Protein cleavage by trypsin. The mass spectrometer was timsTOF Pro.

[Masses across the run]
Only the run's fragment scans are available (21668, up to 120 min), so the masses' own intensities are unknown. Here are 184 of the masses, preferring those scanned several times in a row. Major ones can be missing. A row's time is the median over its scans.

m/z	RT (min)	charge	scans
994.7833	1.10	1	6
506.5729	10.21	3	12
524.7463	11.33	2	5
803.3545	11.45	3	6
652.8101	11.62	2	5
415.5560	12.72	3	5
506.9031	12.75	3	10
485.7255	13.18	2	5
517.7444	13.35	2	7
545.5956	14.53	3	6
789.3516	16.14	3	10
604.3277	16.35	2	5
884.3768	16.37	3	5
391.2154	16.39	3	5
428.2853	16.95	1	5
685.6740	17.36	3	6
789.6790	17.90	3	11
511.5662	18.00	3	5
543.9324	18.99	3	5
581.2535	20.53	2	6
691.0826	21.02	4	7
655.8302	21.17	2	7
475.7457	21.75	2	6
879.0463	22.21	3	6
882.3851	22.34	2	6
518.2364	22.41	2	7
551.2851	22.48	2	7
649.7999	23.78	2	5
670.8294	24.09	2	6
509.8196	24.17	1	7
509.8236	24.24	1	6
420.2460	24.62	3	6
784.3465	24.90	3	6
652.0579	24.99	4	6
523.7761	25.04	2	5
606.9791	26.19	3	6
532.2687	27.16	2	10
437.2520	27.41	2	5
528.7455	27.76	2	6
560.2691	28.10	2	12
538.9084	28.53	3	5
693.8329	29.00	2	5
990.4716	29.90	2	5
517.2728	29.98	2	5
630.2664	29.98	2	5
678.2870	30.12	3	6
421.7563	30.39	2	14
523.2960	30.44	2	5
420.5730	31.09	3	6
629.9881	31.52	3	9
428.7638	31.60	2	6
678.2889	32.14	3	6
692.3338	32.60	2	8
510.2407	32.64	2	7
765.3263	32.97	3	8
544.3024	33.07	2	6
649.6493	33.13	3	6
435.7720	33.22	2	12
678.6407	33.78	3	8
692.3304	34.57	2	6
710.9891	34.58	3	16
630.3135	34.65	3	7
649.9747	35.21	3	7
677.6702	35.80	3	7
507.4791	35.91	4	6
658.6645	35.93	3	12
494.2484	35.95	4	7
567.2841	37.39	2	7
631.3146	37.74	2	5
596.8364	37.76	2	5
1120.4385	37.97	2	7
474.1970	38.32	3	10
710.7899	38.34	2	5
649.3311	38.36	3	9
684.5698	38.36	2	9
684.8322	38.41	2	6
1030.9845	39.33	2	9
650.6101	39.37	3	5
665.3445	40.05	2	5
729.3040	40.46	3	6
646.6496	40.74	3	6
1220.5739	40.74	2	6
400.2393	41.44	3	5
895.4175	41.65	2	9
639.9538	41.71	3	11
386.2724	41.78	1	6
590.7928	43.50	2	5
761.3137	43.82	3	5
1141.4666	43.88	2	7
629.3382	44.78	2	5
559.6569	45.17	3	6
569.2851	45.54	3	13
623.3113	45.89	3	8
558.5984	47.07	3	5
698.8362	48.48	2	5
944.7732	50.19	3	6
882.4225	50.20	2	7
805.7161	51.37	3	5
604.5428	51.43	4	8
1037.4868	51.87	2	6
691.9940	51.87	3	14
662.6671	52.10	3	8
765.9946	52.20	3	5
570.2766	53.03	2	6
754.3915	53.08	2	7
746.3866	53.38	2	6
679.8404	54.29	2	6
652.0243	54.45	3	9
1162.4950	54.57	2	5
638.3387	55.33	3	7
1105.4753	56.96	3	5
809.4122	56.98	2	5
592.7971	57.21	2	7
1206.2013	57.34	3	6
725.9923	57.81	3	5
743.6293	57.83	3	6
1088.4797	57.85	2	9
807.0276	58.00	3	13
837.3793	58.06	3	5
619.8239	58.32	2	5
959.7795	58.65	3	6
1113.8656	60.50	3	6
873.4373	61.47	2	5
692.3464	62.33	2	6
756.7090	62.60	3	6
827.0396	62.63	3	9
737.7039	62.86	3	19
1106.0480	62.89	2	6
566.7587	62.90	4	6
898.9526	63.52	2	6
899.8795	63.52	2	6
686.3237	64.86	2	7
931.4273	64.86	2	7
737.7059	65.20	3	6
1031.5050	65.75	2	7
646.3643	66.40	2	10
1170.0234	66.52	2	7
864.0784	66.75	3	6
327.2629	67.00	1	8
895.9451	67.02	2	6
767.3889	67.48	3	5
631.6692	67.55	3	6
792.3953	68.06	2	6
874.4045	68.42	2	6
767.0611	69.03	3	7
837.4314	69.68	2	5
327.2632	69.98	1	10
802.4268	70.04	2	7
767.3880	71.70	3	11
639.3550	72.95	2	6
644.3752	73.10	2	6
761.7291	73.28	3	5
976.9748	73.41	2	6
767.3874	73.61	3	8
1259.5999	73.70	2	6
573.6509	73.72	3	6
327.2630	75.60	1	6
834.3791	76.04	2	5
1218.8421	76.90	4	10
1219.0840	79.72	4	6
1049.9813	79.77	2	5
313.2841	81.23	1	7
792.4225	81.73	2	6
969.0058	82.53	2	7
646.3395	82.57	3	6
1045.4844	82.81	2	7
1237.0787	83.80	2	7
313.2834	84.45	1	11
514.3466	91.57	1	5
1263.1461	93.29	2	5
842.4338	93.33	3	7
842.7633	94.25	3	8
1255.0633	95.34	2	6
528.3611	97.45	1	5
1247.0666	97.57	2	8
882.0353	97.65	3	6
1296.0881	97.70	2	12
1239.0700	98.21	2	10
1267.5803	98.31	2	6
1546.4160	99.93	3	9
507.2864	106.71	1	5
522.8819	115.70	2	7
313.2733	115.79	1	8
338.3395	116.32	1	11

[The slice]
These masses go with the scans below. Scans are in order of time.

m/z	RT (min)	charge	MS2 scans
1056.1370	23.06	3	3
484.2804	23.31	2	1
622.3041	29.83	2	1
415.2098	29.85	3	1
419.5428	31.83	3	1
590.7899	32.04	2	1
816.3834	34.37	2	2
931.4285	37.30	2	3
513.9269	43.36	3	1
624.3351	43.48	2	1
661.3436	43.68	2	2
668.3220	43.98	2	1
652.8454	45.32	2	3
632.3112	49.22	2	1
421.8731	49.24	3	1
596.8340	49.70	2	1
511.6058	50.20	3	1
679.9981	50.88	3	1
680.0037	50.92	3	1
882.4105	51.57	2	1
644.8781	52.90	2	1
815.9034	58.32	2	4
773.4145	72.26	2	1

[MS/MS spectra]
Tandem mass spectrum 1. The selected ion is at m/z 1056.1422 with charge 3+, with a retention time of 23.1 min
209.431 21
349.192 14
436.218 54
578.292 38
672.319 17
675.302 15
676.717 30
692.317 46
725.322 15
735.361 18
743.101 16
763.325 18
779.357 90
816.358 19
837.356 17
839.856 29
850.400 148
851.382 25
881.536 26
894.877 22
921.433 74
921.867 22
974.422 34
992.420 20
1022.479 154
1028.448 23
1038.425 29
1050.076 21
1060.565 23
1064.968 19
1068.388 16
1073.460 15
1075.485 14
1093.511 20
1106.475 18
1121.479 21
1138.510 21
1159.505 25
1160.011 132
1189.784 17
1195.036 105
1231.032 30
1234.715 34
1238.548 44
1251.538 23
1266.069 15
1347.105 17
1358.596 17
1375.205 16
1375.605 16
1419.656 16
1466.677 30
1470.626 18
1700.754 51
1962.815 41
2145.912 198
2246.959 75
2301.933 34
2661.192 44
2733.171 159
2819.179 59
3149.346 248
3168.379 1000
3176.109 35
ID: AASTSGASSSSRSNSKAYSASQATAASNAASSSR 90%
Interpreted peaks: y4 436.218, y6 578.292, y7 692.317, y8 779.357, y9 850.400, y10 921.433, y11 1022.479, y12 1093.511, b14 1251.538, b16 1466.677, b18 1700.754, y7-NH3 675.302, y12-H2O 1075.485, b16-NH3^2 725.322, b22-H2O^2 1028.448

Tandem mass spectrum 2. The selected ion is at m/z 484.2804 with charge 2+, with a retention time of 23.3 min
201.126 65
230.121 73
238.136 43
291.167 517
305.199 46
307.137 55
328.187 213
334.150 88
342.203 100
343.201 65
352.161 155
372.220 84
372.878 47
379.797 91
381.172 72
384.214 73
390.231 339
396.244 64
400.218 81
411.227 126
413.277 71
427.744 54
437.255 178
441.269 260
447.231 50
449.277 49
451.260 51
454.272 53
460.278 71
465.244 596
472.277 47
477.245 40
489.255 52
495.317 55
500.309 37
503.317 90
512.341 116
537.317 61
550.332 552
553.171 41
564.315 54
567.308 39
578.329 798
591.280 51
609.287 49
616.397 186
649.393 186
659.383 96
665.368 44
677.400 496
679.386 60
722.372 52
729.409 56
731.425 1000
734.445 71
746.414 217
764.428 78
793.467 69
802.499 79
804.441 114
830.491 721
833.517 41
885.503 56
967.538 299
ID: HVDLLVSGK 99%
Interpreted peaks: y3 291.167, y4 390.231, y5 503.317, y6 616.397, y7 731.425, y8 830.491, b3 352.161, b4 465.244, b5 578.329, b6 677.400, b7 764.428, b8^2 411.227, y4-H2O 372.220, b3-H2O 334.150, b4-H2O 447.231, b6-H2O 659.383, b7-H2O 746.414, a5 550.332, int VDL 328.187, int DLL 342.203, int LLVS 413.277, int VDLL 441.269

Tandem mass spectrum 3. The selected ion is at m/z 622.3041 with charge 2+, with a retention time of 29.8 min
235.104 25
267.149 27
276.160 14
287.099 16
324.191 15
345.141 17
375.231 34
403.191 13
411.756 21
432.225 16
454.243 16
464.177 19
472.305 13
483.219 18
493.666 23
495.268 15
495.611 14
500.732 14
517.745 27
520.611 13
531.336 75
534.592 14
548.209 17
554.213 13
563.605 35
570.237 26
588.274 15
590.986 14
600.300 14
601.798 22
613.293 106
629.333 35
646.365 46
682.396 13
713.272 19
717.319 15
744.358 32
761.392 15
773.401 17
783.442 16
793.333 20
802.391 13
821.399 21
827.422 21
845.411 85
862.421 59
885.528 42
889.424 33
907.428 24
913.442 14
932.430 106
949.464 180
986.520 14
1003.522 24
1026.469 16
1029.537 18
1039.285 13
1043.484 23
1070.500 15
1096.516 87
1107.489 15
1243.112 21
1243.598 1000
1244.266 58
ID: FFSTDDVRTR 99%
Interpreted peaks: y2 276.160, y4 531.336, y5 646.365, y6 761.392, y7 862.421, y8 949.464, y9 1096.516, b4 483.219, b6 713.272, y5-NH3 629.333, y6-NH3 744.358, y7-NH3 845.411, y8-NH3 932.430, a2 267.149, precursor-H2O^2 613.293, precursor 1243.598

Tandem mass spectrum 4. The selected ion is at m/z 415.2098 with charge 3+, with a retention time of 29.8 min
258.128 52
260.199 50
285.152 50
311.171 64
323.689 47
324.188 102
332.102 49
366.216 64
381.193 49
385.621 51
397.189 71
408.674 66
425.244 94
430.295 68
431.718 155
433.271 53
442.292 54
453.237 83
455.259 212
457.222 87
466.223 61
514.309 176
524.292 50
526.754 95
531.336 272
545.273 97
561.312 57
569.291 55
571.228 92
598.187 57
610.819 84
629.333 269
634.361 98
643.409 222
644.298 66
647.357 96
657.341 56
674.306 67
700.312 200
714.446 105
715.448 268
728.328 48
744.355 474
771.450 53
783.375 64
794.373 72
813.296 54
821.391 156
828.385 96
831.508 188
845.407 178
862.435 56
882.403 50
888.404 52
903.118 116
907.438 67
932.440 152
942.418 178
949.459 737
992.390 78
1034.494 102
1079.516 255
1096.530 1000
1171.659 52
Same neutral mass as scan 3, in a different charge state and at about the same time. The peaks in common include scan 3's y4, y7, y8 and y9.
ID: FFSTDDVRTR 99%
Interpreted peaks: y4 531.336, y5^2 323.689, y6^2 381.193, y7 862.435, y7^2 431.718, y8 949.459, y9 1096.530, y4-NH3 514.309, y5-NH3 629.333, y6-NH3 744.355, y7-NH3 845.407, y8-NH3 932.440, y8-H2O^2 466.223, y9-NH3 1079.516

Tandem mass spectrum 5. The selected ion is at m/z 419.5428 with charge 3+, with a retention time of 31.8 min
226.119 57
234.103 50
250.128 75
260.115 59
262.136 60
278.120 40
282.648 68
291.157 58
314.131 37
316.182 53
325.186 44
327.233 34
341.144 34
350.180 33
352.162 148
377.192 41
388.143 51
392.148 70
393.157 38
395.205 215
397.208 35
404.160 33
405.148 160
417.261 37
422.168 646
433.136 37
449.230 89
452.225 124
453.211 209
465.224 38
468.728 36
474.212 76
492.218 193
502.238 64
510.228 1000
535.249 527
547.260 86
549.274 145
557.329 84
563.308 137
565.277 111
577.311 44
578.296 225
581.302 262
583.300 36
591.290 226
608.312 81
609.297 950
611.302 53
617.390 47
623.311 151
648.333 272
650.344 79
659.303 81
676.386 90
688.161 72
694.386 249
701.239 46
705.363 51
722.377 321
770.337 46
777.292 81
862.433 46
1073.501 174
ID: GTHVDVLLC[Carbamidomethyl]DK 99%
Interpreted peaks: y2 262.136, y3 422.168, y4 535.249, y5 648.333, y7 862.433, b4 395.205, b5 510.228, b6 609.297, b7 722.377, y3-H2O 404.160, y3-NH3 405.148, b3-H2O 278.120, b4-H2O 377.192, b5-H2O 492.218, b6-H2O 591.290, a6 581.302, a7 694.386, int HVD 352.162

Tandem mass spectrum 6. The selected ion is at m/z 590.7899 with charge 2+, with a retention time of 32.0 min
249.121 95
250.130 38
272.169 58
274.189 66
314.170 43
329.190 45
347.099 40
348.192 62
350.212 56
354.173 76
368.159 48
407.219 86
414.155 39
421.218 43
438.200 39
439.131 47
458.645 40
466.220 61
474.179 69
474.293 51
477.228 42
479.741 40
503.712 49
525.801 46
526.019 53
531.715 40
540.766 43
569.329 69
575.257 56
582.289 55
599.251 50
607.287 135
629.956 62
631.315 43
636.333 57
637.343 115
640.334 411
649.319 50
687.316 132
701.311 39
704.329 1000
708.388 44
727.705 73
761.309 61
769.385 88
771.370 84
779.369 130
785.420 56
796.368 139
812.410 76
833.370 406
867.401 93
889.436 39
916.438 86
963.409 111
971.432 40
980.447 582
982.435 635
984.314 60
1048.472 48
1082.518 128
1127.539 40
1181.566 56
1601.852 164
ID: TVFEPGEM[Oxidation]VR 99%
Interpreted peaks: y2 274.189, y3 421.218, y5 607.287, y6 704.329, y7 833.370, y8 980.447, b3 348.192, b4 477.228, b6 631.315, y6-NH3 687.316, y7-CH4SO 769.385, y8-NH3 963.409

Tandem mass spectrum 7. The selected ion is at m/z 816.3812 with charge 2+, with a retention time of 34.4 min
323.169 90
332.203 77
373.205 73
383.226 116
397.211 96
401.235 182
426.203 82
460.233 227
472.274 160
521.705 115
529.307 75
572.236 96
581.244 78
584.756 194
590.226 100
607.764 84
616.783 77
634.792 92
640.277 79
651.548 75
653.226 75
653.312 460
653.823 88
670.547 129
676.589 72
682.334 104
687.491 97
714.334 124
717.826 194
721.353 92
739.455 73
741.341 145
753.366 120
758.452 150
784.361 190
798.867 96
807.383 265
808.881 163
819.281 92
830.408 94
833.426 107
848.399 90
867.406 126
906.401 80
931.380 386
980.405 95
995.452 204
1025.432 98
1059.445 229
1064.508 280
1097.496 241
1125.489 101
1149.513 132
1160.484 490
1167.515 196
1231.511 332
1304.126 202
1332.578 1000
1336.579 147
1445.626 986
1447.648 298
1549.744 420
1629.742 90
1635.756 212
ID: SVITATQM[Oxidation]METM[Dioxidation]IK 85%
Interpreted peaks: y5 653.312, y6 784.361, y7 931.380, y8 1059.445, y9 1160.484, y10 1231.511, y11 1332.578, b4 401.235, b5 472.274, b8 848.399, y8-CH4SO 995.452, y8-NH3^2 521.705, y9-NH3^2 572.236, y10-NH3^2 607.764, y12-H2O^2 714.334, b4-H2O 383.226, b8-H2O 830.408, precursor-H2O^2 807.383

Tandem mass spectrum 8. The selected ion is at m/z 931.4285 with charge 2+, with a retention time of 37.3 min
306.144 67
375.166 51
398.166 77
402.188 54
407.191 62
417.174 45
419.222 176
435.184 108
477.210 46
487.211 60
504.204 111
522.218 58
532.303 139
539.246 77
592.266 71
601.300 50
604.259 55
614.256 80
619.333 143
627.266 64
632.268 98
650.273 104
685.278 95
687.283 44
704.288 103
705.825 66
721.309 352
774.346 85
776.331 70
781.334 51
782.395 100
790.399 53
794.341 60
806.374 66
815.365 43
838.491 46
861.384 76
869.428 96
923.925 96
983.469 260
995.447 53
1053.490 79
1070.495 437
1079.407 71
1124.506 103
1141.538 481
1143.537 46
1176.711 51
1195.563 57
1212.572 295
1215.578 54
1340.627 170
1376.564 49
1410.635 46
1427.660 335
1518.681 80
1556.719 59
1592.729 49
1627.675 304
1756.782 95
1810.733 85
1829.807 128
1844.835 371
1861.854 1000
ID: no reliable match

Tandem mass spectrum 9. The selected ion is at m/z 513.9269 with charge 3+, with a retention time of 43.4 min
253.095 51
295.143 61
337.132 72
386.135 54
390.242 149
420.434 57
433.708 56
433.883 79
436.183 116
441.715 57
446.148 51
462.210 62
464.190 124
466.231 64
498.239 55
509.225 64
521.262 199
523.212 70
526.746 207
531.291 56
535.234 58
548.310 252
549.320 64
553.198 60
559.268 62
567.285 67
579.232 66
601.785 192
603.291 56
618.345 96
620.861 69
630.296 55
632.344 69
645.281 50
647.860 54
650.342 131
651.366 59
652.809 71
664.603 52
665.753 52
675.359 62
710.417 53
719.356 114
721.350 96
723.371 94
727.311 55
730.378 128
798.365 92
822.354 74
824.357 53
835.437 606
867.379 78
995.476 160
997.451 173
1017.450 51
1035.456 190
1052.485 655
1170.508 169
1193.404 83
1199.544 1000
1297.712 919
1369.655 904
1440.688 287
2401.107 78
ID: VAAVFGC[Carbamidomethyl]WTSASRK 99%
Interpreted peaks: y3 390.242, y5 548.310, y7 835.437, y8 995.476, y8^2 498.239, y9 1052.485, y9^2 526.746, y10 1199.544, y12 1369.655, y13 1440.688, y5-NH3 531.291, y9-NH3 1035.456, int VFGC[Carbamidomethyl] 464.190

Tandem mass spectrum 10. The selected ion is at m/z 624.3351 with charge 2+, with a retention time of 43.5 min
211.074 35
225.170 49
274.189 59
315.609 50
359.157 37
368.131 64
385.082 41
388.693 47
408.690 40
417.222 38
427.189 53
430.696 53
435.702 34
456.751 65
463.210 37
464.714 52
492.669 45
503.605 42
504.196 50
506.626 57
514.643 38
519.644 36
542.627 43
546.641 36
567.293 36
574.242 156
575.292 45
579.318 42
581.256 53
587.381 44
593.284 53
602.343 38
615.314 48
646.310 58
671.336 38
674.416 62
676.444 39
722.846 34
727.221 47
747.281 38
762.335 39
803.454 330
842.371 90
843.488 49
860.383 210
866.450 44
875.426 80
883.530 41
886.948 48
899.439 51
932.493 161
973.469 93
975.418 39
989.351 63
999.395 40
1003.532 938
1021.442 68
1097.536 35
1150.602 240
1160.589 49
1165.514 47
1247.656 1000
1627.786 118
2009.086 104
ID: PFAEESTVIVR 99%
Interpreted peaks: y2 274.189, y5 587.381, y6 674.416, y7 803.454, y8 932.493, y9 1003.532, y10 1150.602, b5 574.242, b7 762.335, y10-NH3^2 567.293, b4-H2O 427.189, precursor-H2O^2 615.314, precursor 1247.656

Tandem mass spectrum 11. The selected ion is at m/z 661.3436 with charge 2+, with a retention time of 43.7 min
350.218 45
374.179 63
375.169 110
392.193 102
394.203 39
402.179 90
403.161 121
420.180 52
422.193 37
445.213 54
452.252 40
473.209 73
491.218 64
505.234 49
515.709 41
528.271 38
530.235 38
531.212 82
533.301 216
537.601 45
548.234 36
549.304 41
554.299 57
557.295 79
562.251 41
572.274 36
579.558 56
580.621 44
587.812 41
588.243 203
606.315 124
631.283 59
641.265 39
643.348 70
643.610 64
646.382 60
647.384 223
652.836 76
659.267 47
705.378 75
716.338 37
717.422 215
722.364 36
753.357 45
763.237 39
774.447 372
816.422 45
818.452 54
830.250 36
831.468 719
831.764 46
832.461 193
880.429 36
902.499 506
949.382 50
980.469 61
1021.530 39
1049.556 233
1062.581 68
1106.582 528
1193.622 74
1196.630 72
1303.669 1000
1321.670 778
ID: QYQAALTKENR 35%
Interpreted peaks: y7 831.468, y8 902.499, y10 1193.622, b3 420.180, b4 491.218, b5 562.251, b3-H2O 402.179, b3-NH3 403.161, b4-H2O 473.209, a3 392.193, precursor-NH3^2 652.836, precursor 1321.670

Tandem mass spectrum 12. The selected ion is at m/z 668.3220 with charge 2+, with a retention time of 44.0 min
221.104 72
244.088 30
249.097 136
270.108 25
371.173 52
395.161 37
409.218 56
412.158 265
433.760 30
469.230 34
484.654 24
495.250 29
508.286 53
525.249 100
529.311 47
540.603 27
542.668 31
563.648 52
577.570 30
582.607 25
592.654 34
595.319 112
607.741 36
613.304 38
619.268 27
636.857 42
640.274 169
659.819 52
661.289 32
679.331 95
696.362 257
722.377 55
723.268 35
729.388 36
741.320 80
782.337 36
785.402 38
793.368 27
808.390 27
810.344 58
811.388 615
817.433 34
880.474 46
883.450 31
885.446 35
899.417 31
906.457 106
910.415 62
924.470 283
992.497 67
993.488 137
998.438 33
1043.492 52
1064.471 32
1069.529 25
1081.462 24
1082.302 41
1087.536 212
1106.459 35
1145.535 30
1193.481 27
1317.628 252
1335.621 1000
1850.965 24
ID: [Gln->pyro-Glu]-QHYLDTSVAYR 99%
Interpreted peaks: y3 409.218, y4 508.286, y5 595.319, y6 696.362, y7 811.388, y8 924.470, y9 1087.536, b2 249.097, b3 412.158, b4 525.249, b5 640.274, b6 741.320, b9 998.438, y6-NH3 679.331, y8-H2O 906.457, y9-H2O 1069.529, b7-H2O 810.344, a2 221.104, precursor 1335.621

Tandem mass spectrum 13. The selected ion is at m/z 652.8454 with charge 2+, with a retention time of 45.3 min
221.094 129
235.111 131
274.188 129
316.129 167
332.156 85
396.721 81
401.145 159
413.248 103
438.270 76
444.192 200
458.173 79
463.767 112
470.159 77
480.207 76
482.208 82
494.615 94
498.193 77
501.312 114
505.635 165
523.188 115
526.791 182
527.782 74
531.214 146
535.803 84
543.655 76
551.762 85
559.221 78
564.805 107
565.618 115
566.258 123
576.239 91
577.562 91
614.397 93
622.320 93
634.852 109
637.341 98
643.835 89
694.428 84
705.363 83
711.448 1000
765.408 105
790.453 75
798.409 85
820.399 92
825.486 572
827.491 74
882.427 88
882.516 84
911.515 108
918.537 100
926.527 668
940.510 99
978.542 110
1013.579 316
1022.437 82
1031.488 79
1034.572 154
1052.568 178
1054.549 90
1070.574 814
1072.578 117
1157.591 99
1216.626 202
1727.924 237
ID: AYGSTNPINIVR 99%
Interpreted peaks: y2 274.188, y4 501.312, y5 614.397, y6 711.448, y7 825.486, y7^2 413.248, y8 926.527, y8^2 463.767, y9 1013.579, y10 1070.574, y10^2 535.803, b2 235.111, b5 480.207, y6-NH3 694.428, y10-H2O 1052.568, y10-H2O^2 526.791, y11-NH3 1216.626, b6-H2O 576.239, precursor-H2O^2 643.835, int PINI 438.270

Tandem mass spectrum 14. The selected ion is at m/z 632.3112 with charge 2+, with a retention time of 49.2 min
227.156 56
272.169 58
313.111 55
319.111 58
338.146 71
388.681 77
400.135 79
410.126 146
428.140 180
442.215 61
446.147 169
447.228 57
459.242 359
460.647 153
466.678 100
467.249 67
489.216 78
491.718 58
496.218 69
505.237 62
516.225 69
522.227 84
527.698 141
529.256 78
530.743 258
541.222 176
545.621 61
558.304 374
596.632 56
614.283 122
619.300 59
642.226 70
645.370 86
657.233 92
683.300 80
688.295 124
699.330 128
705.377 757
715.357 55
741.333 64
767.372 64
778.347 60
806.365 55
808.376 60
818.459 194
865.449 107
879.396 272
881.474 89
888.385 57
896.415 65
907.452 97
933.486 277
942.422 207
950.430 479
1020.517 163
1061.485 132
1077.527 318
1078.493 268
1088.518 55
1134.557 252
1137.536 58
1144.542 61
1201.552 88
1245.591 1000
ID: EGGSDLFVHFR 99%
Interpreted peaks: y3 459.242, y4 558.304, y5 705.377, y6 818.459, y7 933.486, y7^2 467.249, y8 1020.517, y9 1077.527, y10 1134.557, b5 446.147, b9 942.422, y3-NH3 442.215, b4-H2O 313.111, b5-H2O 428.140, b6-H2O 541.222

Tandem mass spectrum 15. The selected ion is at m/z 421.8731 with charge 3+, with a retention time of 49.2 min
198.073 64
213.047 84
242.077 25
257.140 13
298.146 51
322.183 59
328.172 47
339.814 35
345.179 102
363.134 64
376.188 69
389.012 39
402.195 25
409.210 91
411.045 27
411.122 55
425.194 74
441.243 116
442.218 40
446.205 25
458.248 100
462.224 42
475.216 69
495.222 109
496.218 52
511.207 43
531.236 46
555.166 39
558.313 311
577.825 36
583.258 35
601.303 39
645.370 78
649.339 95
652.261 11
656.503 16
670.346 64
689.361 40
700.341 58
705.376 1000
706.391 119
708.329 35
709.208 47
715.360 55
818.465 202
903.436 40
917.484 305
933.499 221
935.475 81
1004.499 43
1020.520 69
Same neutral mass as scan 14, at another charge and at about the same time. The peaks in common include scan 14's y4, y5, y6, y7 and y8.
ID: EGGSDLFVHFR 99%
Interpreted peaks: y2 322.183, y4 558.313, y5 705.376, y6 818.465, y7 933.499, y8 1020.520, y3-NH3 442.218, y7-H2O^2 458.248, int DLF 376.188

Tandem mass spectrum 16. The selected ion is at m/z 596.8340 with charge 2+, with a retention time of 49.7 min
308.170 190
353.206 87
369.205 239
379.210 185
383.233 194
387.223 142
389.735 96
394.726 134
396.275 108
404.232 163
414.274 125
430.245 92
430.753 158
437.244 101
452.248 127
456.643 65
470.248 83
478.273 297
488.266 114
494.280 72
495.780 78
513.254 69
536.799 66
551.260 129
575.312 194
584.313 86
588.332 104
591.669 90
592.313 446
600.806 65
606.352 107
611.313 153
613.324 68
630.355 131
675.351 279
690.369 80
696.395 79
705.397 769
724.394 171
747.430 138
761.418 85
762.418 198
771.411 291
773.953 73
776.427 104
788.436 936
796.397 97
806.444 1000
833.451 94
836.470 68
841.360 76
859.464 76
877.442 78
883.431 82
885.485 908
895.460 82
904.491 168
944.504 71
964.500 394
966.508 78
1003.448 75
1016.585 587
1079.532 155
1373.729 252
ID: GLHAVNITPIAS 99%
Interpreted peaks: y4 387.223, y5 488.266, b3 308.170, b4 379.210, b5 478.273, b6 592.313, b7 705.397, b7^2 353.206, b8 806.444, b9^2 452.248, b10 1016.585, y4-H2O 369.205, y5-H2O 470.248, b8-H2O 788.436, b8-H2O^2 394.726, b9-H2O 885.485, precursor-NH3^2 588.332

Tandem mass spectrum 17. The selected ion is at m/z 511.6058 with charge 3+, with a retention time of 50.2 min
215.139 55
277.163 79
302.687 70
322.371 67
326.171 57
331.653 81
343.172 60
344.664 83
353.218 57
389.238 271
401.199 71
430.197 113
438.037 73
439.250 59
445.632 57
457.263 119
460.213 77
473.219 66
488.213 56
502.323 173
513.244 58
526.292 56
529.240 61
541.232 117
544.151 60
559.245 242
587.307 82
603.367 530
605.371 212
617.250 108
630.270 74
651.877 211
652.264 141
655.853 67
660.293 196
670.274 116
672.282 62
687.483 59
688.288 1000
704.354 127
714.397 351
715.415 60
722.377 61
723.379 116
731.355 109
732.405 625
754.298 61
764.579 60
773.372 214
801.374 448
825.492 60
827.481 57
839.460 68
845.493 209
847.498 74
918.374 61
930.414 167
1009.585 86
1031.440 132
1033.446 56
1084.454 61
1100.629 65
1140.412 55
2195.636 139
ID: ADRSEELETLLEK 90%
Interpreted peaks: y3 389.238, y4 502.323, y5 603.367, y6 732.405, y7 845.493, b3 343.172, b4 430.197, b5 559.245, b6 688.288, b7 801.374, b8 930.414, y6-H2O 714.397, y7-H2O 827.481, y12-H2O^2 722.377, b5-H2O 541.232, b6-H2O 670.274, a6 660.293, a7 773.372, int TL 215.139, int LETL 457.263, int ELET 473.219

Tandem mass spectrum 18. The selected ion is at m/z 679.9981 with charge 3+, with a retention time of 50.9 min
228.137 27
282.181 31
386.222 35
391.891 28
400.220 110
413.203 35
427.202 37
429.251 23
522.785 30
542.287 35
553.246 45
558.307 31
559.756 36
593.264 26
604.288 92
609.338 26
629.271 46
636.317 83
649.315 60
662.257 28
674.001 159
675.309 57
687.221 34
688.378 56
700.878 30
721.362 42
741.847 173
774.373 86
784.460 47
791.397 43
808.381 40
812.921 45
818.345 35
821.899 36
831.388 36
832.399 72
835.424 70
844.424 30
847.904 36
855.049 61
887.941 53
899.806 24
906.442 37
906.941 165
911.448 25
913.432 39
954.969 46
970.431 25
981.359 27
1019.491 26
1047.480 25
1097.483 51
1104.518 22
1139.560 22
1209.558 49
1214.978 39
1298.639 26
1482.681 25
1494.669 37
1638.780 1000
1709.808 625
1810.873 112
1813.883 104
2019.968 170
ID: GGLTAGVNASLEHGVYYSSR 99%
Interpreted peaks: y5 675.309, y6 774.373, y7 831.388, y9 1097.483, y11^2 649.315, y13 1482.681, y13^2 741.847, y14^2 791.397, y15 1638.780, y16 1709.808, y17 1810.873, b3 228.137, b5 400.220, precursor-H2O^3 674.001

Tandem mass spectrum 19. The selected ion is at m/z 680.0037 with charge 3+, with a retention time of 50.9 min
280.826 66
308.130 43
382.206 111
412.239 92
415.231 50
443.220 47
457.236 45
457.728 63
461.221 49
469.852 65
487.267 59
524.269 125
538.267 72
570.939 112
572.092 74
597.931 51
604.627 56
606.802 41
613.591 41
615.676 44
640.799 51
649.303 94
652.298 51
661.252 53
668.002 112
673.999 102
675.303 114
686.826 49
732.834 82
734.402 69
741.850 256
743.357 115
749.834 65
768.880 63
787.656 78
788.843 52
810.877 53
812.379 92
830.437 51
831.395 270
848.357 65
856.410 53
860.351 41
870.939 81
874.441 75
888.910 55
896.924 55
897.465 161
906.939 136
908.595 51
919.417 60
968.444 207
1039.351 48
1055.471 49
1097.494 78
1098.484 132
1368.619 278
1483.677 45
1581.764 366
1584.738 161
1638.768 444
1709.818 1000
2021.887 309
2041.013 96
Same precursor as scan 18 and at about the same time. Recurring here: scan 18's y5, y7, y9, y11^2, y13^2, y15 and y16.
ID: GGLTAGVNASLEHGVYYSSR 90%
Interpreted peaks: y5 675.303, y7 831.395, y8 968.444, y9 1097.494, y11^2 649.303, y12 1368.619, y13^2 741.850, y14 1581.764, y15 1638.768, y16 1709.818, b6 457.236, b18^2 888.910, y11-NH3^2 640.799, y13-H2O^2 732.834, y15-H2O^2 810.877, y17-H2O^2 896.924, b5-H2O 382.206, precursor-H2O^3 673.999

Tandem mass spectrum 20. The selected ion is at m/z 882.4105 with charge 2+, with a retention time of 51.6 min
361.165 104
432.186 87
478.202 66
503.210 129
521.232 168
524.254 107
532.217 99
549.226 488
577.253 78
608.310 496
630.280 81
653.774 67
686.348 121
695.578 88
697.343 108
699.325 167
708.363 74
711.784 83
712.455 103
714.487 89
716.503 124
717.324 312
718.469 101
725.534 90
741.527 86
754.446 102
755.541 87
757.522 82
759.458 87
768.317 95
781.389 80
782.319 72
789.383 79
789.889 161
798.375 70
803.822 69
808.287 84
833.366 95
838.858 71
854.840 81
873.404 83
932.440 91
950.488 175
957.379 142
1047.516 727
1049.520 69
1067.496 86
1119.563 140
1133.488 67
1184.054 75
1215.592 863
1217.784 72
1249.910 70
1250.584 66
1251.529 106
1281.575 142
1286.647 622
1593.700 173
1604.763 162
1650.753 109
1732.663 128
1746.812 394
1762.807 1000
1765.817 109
ID: GEYGAAPAPFNSDLQAR 90%
Interpreted peaks: y8 950.488, y9 1047.516, y11 1215.592, y11^2 608.310, y12 1286.647, y15^2 789.383, b5 478.202, b6 549.226, b8 717.324, y8-H2O 932.440, a6 521.232, precursor-H2O^2 873.404

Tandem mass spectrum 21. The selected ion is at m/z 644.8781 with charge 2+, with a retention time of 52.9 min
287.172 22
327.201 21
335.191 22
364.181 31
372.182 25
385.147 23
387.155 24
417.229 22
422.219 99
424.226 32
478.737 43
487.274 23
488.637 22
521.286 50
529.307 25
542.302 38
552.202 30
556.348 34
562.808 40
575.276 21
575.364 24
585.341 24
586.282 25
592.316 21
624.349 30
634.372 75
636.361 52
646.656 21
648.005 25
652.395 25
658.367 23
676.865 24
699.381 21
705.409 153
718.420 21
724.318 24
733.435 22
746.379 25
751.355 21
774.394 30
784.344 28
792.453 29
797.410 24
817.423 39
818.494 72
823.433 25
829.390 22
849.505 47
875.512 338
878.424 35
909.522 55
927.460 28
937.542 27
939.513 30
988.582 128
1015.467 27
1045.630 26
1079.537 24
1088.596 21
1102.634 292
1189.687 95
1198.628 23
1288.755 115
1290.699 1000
ID: VSAGLGVAIVSTSK 99%
Interpreted peaks: y3 335.191, y4 422.219, y5 521.286, y6 634.372, y7 705.409, y12 1102.634, y13 1189.687, b10-H2O 849.505, precursor-NH3^2 636.361, int GLGV 327.201

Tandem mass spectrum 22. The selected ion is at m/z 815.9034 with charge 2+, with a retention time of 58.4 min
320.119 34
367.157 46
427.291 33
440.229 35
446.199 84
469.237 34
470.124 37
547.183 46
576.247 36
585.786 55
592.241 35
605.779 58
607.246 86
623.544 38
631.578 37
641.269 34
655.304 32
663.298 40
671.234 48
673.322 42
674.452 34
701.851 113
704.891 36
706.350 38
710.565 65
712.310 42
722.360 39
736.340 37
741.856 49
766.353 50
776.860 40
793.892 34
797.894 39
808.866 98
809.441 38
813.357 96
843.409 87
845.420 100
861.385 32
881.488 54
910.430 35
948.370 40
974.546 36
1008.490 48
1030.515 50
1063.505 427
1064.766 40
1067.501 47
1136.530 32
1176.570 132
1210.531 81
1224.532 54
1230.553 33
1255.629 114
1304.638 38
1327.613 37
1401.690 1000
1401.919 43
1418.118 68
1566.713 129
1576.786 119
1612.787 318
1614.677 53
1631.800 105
ID: QTPGAIGYIEYGYAK 90%
Interpreted peaks: y7 843.409, y9 1063.505, y12 1304.638, y13 1401.690, b10 1030.515, y6-H2O 712.310, b4-NH3 367.157, b11-NH3 1176.570

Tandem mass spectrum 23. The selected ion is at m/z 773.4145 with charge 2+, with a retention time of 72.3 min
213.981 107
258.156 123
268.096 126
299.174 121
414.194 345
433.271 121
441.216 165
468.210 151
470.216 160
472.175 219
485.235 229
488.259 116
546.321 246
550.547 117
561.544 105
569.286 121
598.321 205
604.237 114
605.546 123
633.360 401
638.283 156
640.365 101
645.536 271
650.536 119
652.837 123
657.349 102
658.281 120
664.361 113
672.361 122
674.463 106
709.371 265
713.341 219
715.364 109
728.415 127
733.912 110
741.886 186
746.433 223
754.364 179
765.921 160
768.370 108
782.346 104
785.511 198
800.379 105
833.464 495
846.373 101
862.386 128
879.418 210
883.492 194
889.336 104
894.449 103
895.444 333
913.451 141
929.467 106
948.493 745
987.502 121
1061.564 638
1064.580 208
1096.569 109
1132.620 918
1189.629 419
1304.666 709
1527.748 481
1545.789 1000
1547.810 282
ID: [Carbamidomethyl]-ALDGALDSISSALQK 60%
Interpreted peaks: y5 546.321, y6 633.360, y7 746.433, y8 833.464, y9 948.493, y10 1061.564, y11 1132.620, y12 1189.629, y13 1304.666, y13^2 652.837, y14^2 709.371, b4 414.194, b5 485.235, b6 598.321, b7 713.341, b8 800.379, b9 913.451, y7-H2O 728.415, b9-H2O 895.444

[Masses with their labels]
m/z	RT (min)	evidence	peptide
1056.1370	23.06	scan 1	AASTSGASSSSRSNSKAYSASQATAASNAASSSR
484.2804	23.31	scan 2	HVDLLVSGK
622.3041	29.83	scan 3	FFSTDDVRTR
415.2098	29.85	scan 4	FFSTDDVRTR
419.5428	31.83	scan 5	GTHVDVLLC[Carbamidomethyl]DK
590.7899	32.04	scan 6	TVFEPGEM[Oxidation]VR
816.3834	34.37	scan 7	SVITATQM[Oxidation]METM[Dioxidation]IK
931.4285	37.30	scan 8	unlabelled
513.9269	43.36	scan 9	VAAVFGC[Carbamidomethyl]WTSASRK
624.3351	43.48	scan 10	PFAEESTVIVR
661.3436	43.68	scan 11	QYQAALTKENR (only a guess)
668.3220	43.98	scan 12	[Gln->pyro-Glu]-QHYLDTSVAYR
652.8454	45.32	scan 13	AYGSTNPINIVR
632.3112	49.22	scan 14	EGGSDLFVHFR
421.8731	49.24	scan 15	EGGSDLFVHFR
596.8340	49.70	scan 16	GLHAVNITPIAS
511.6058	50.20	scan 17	ADRSEELETLLEK
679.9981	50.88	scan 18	GGLTAGVNASLEHGVYYSSR
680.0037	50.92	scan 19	GGLTAGVNASLEHGVYYSSR
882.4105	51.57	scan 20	GEYGAAPAPFNSDLQAR
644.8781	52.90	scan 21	VSAGLGVAIVSTSK
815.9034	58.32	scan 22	QTPGAIGYIEYGYAK
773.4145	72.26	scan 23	[Carbamidomethyl]-ALDGALDSISSALQK (uncertain)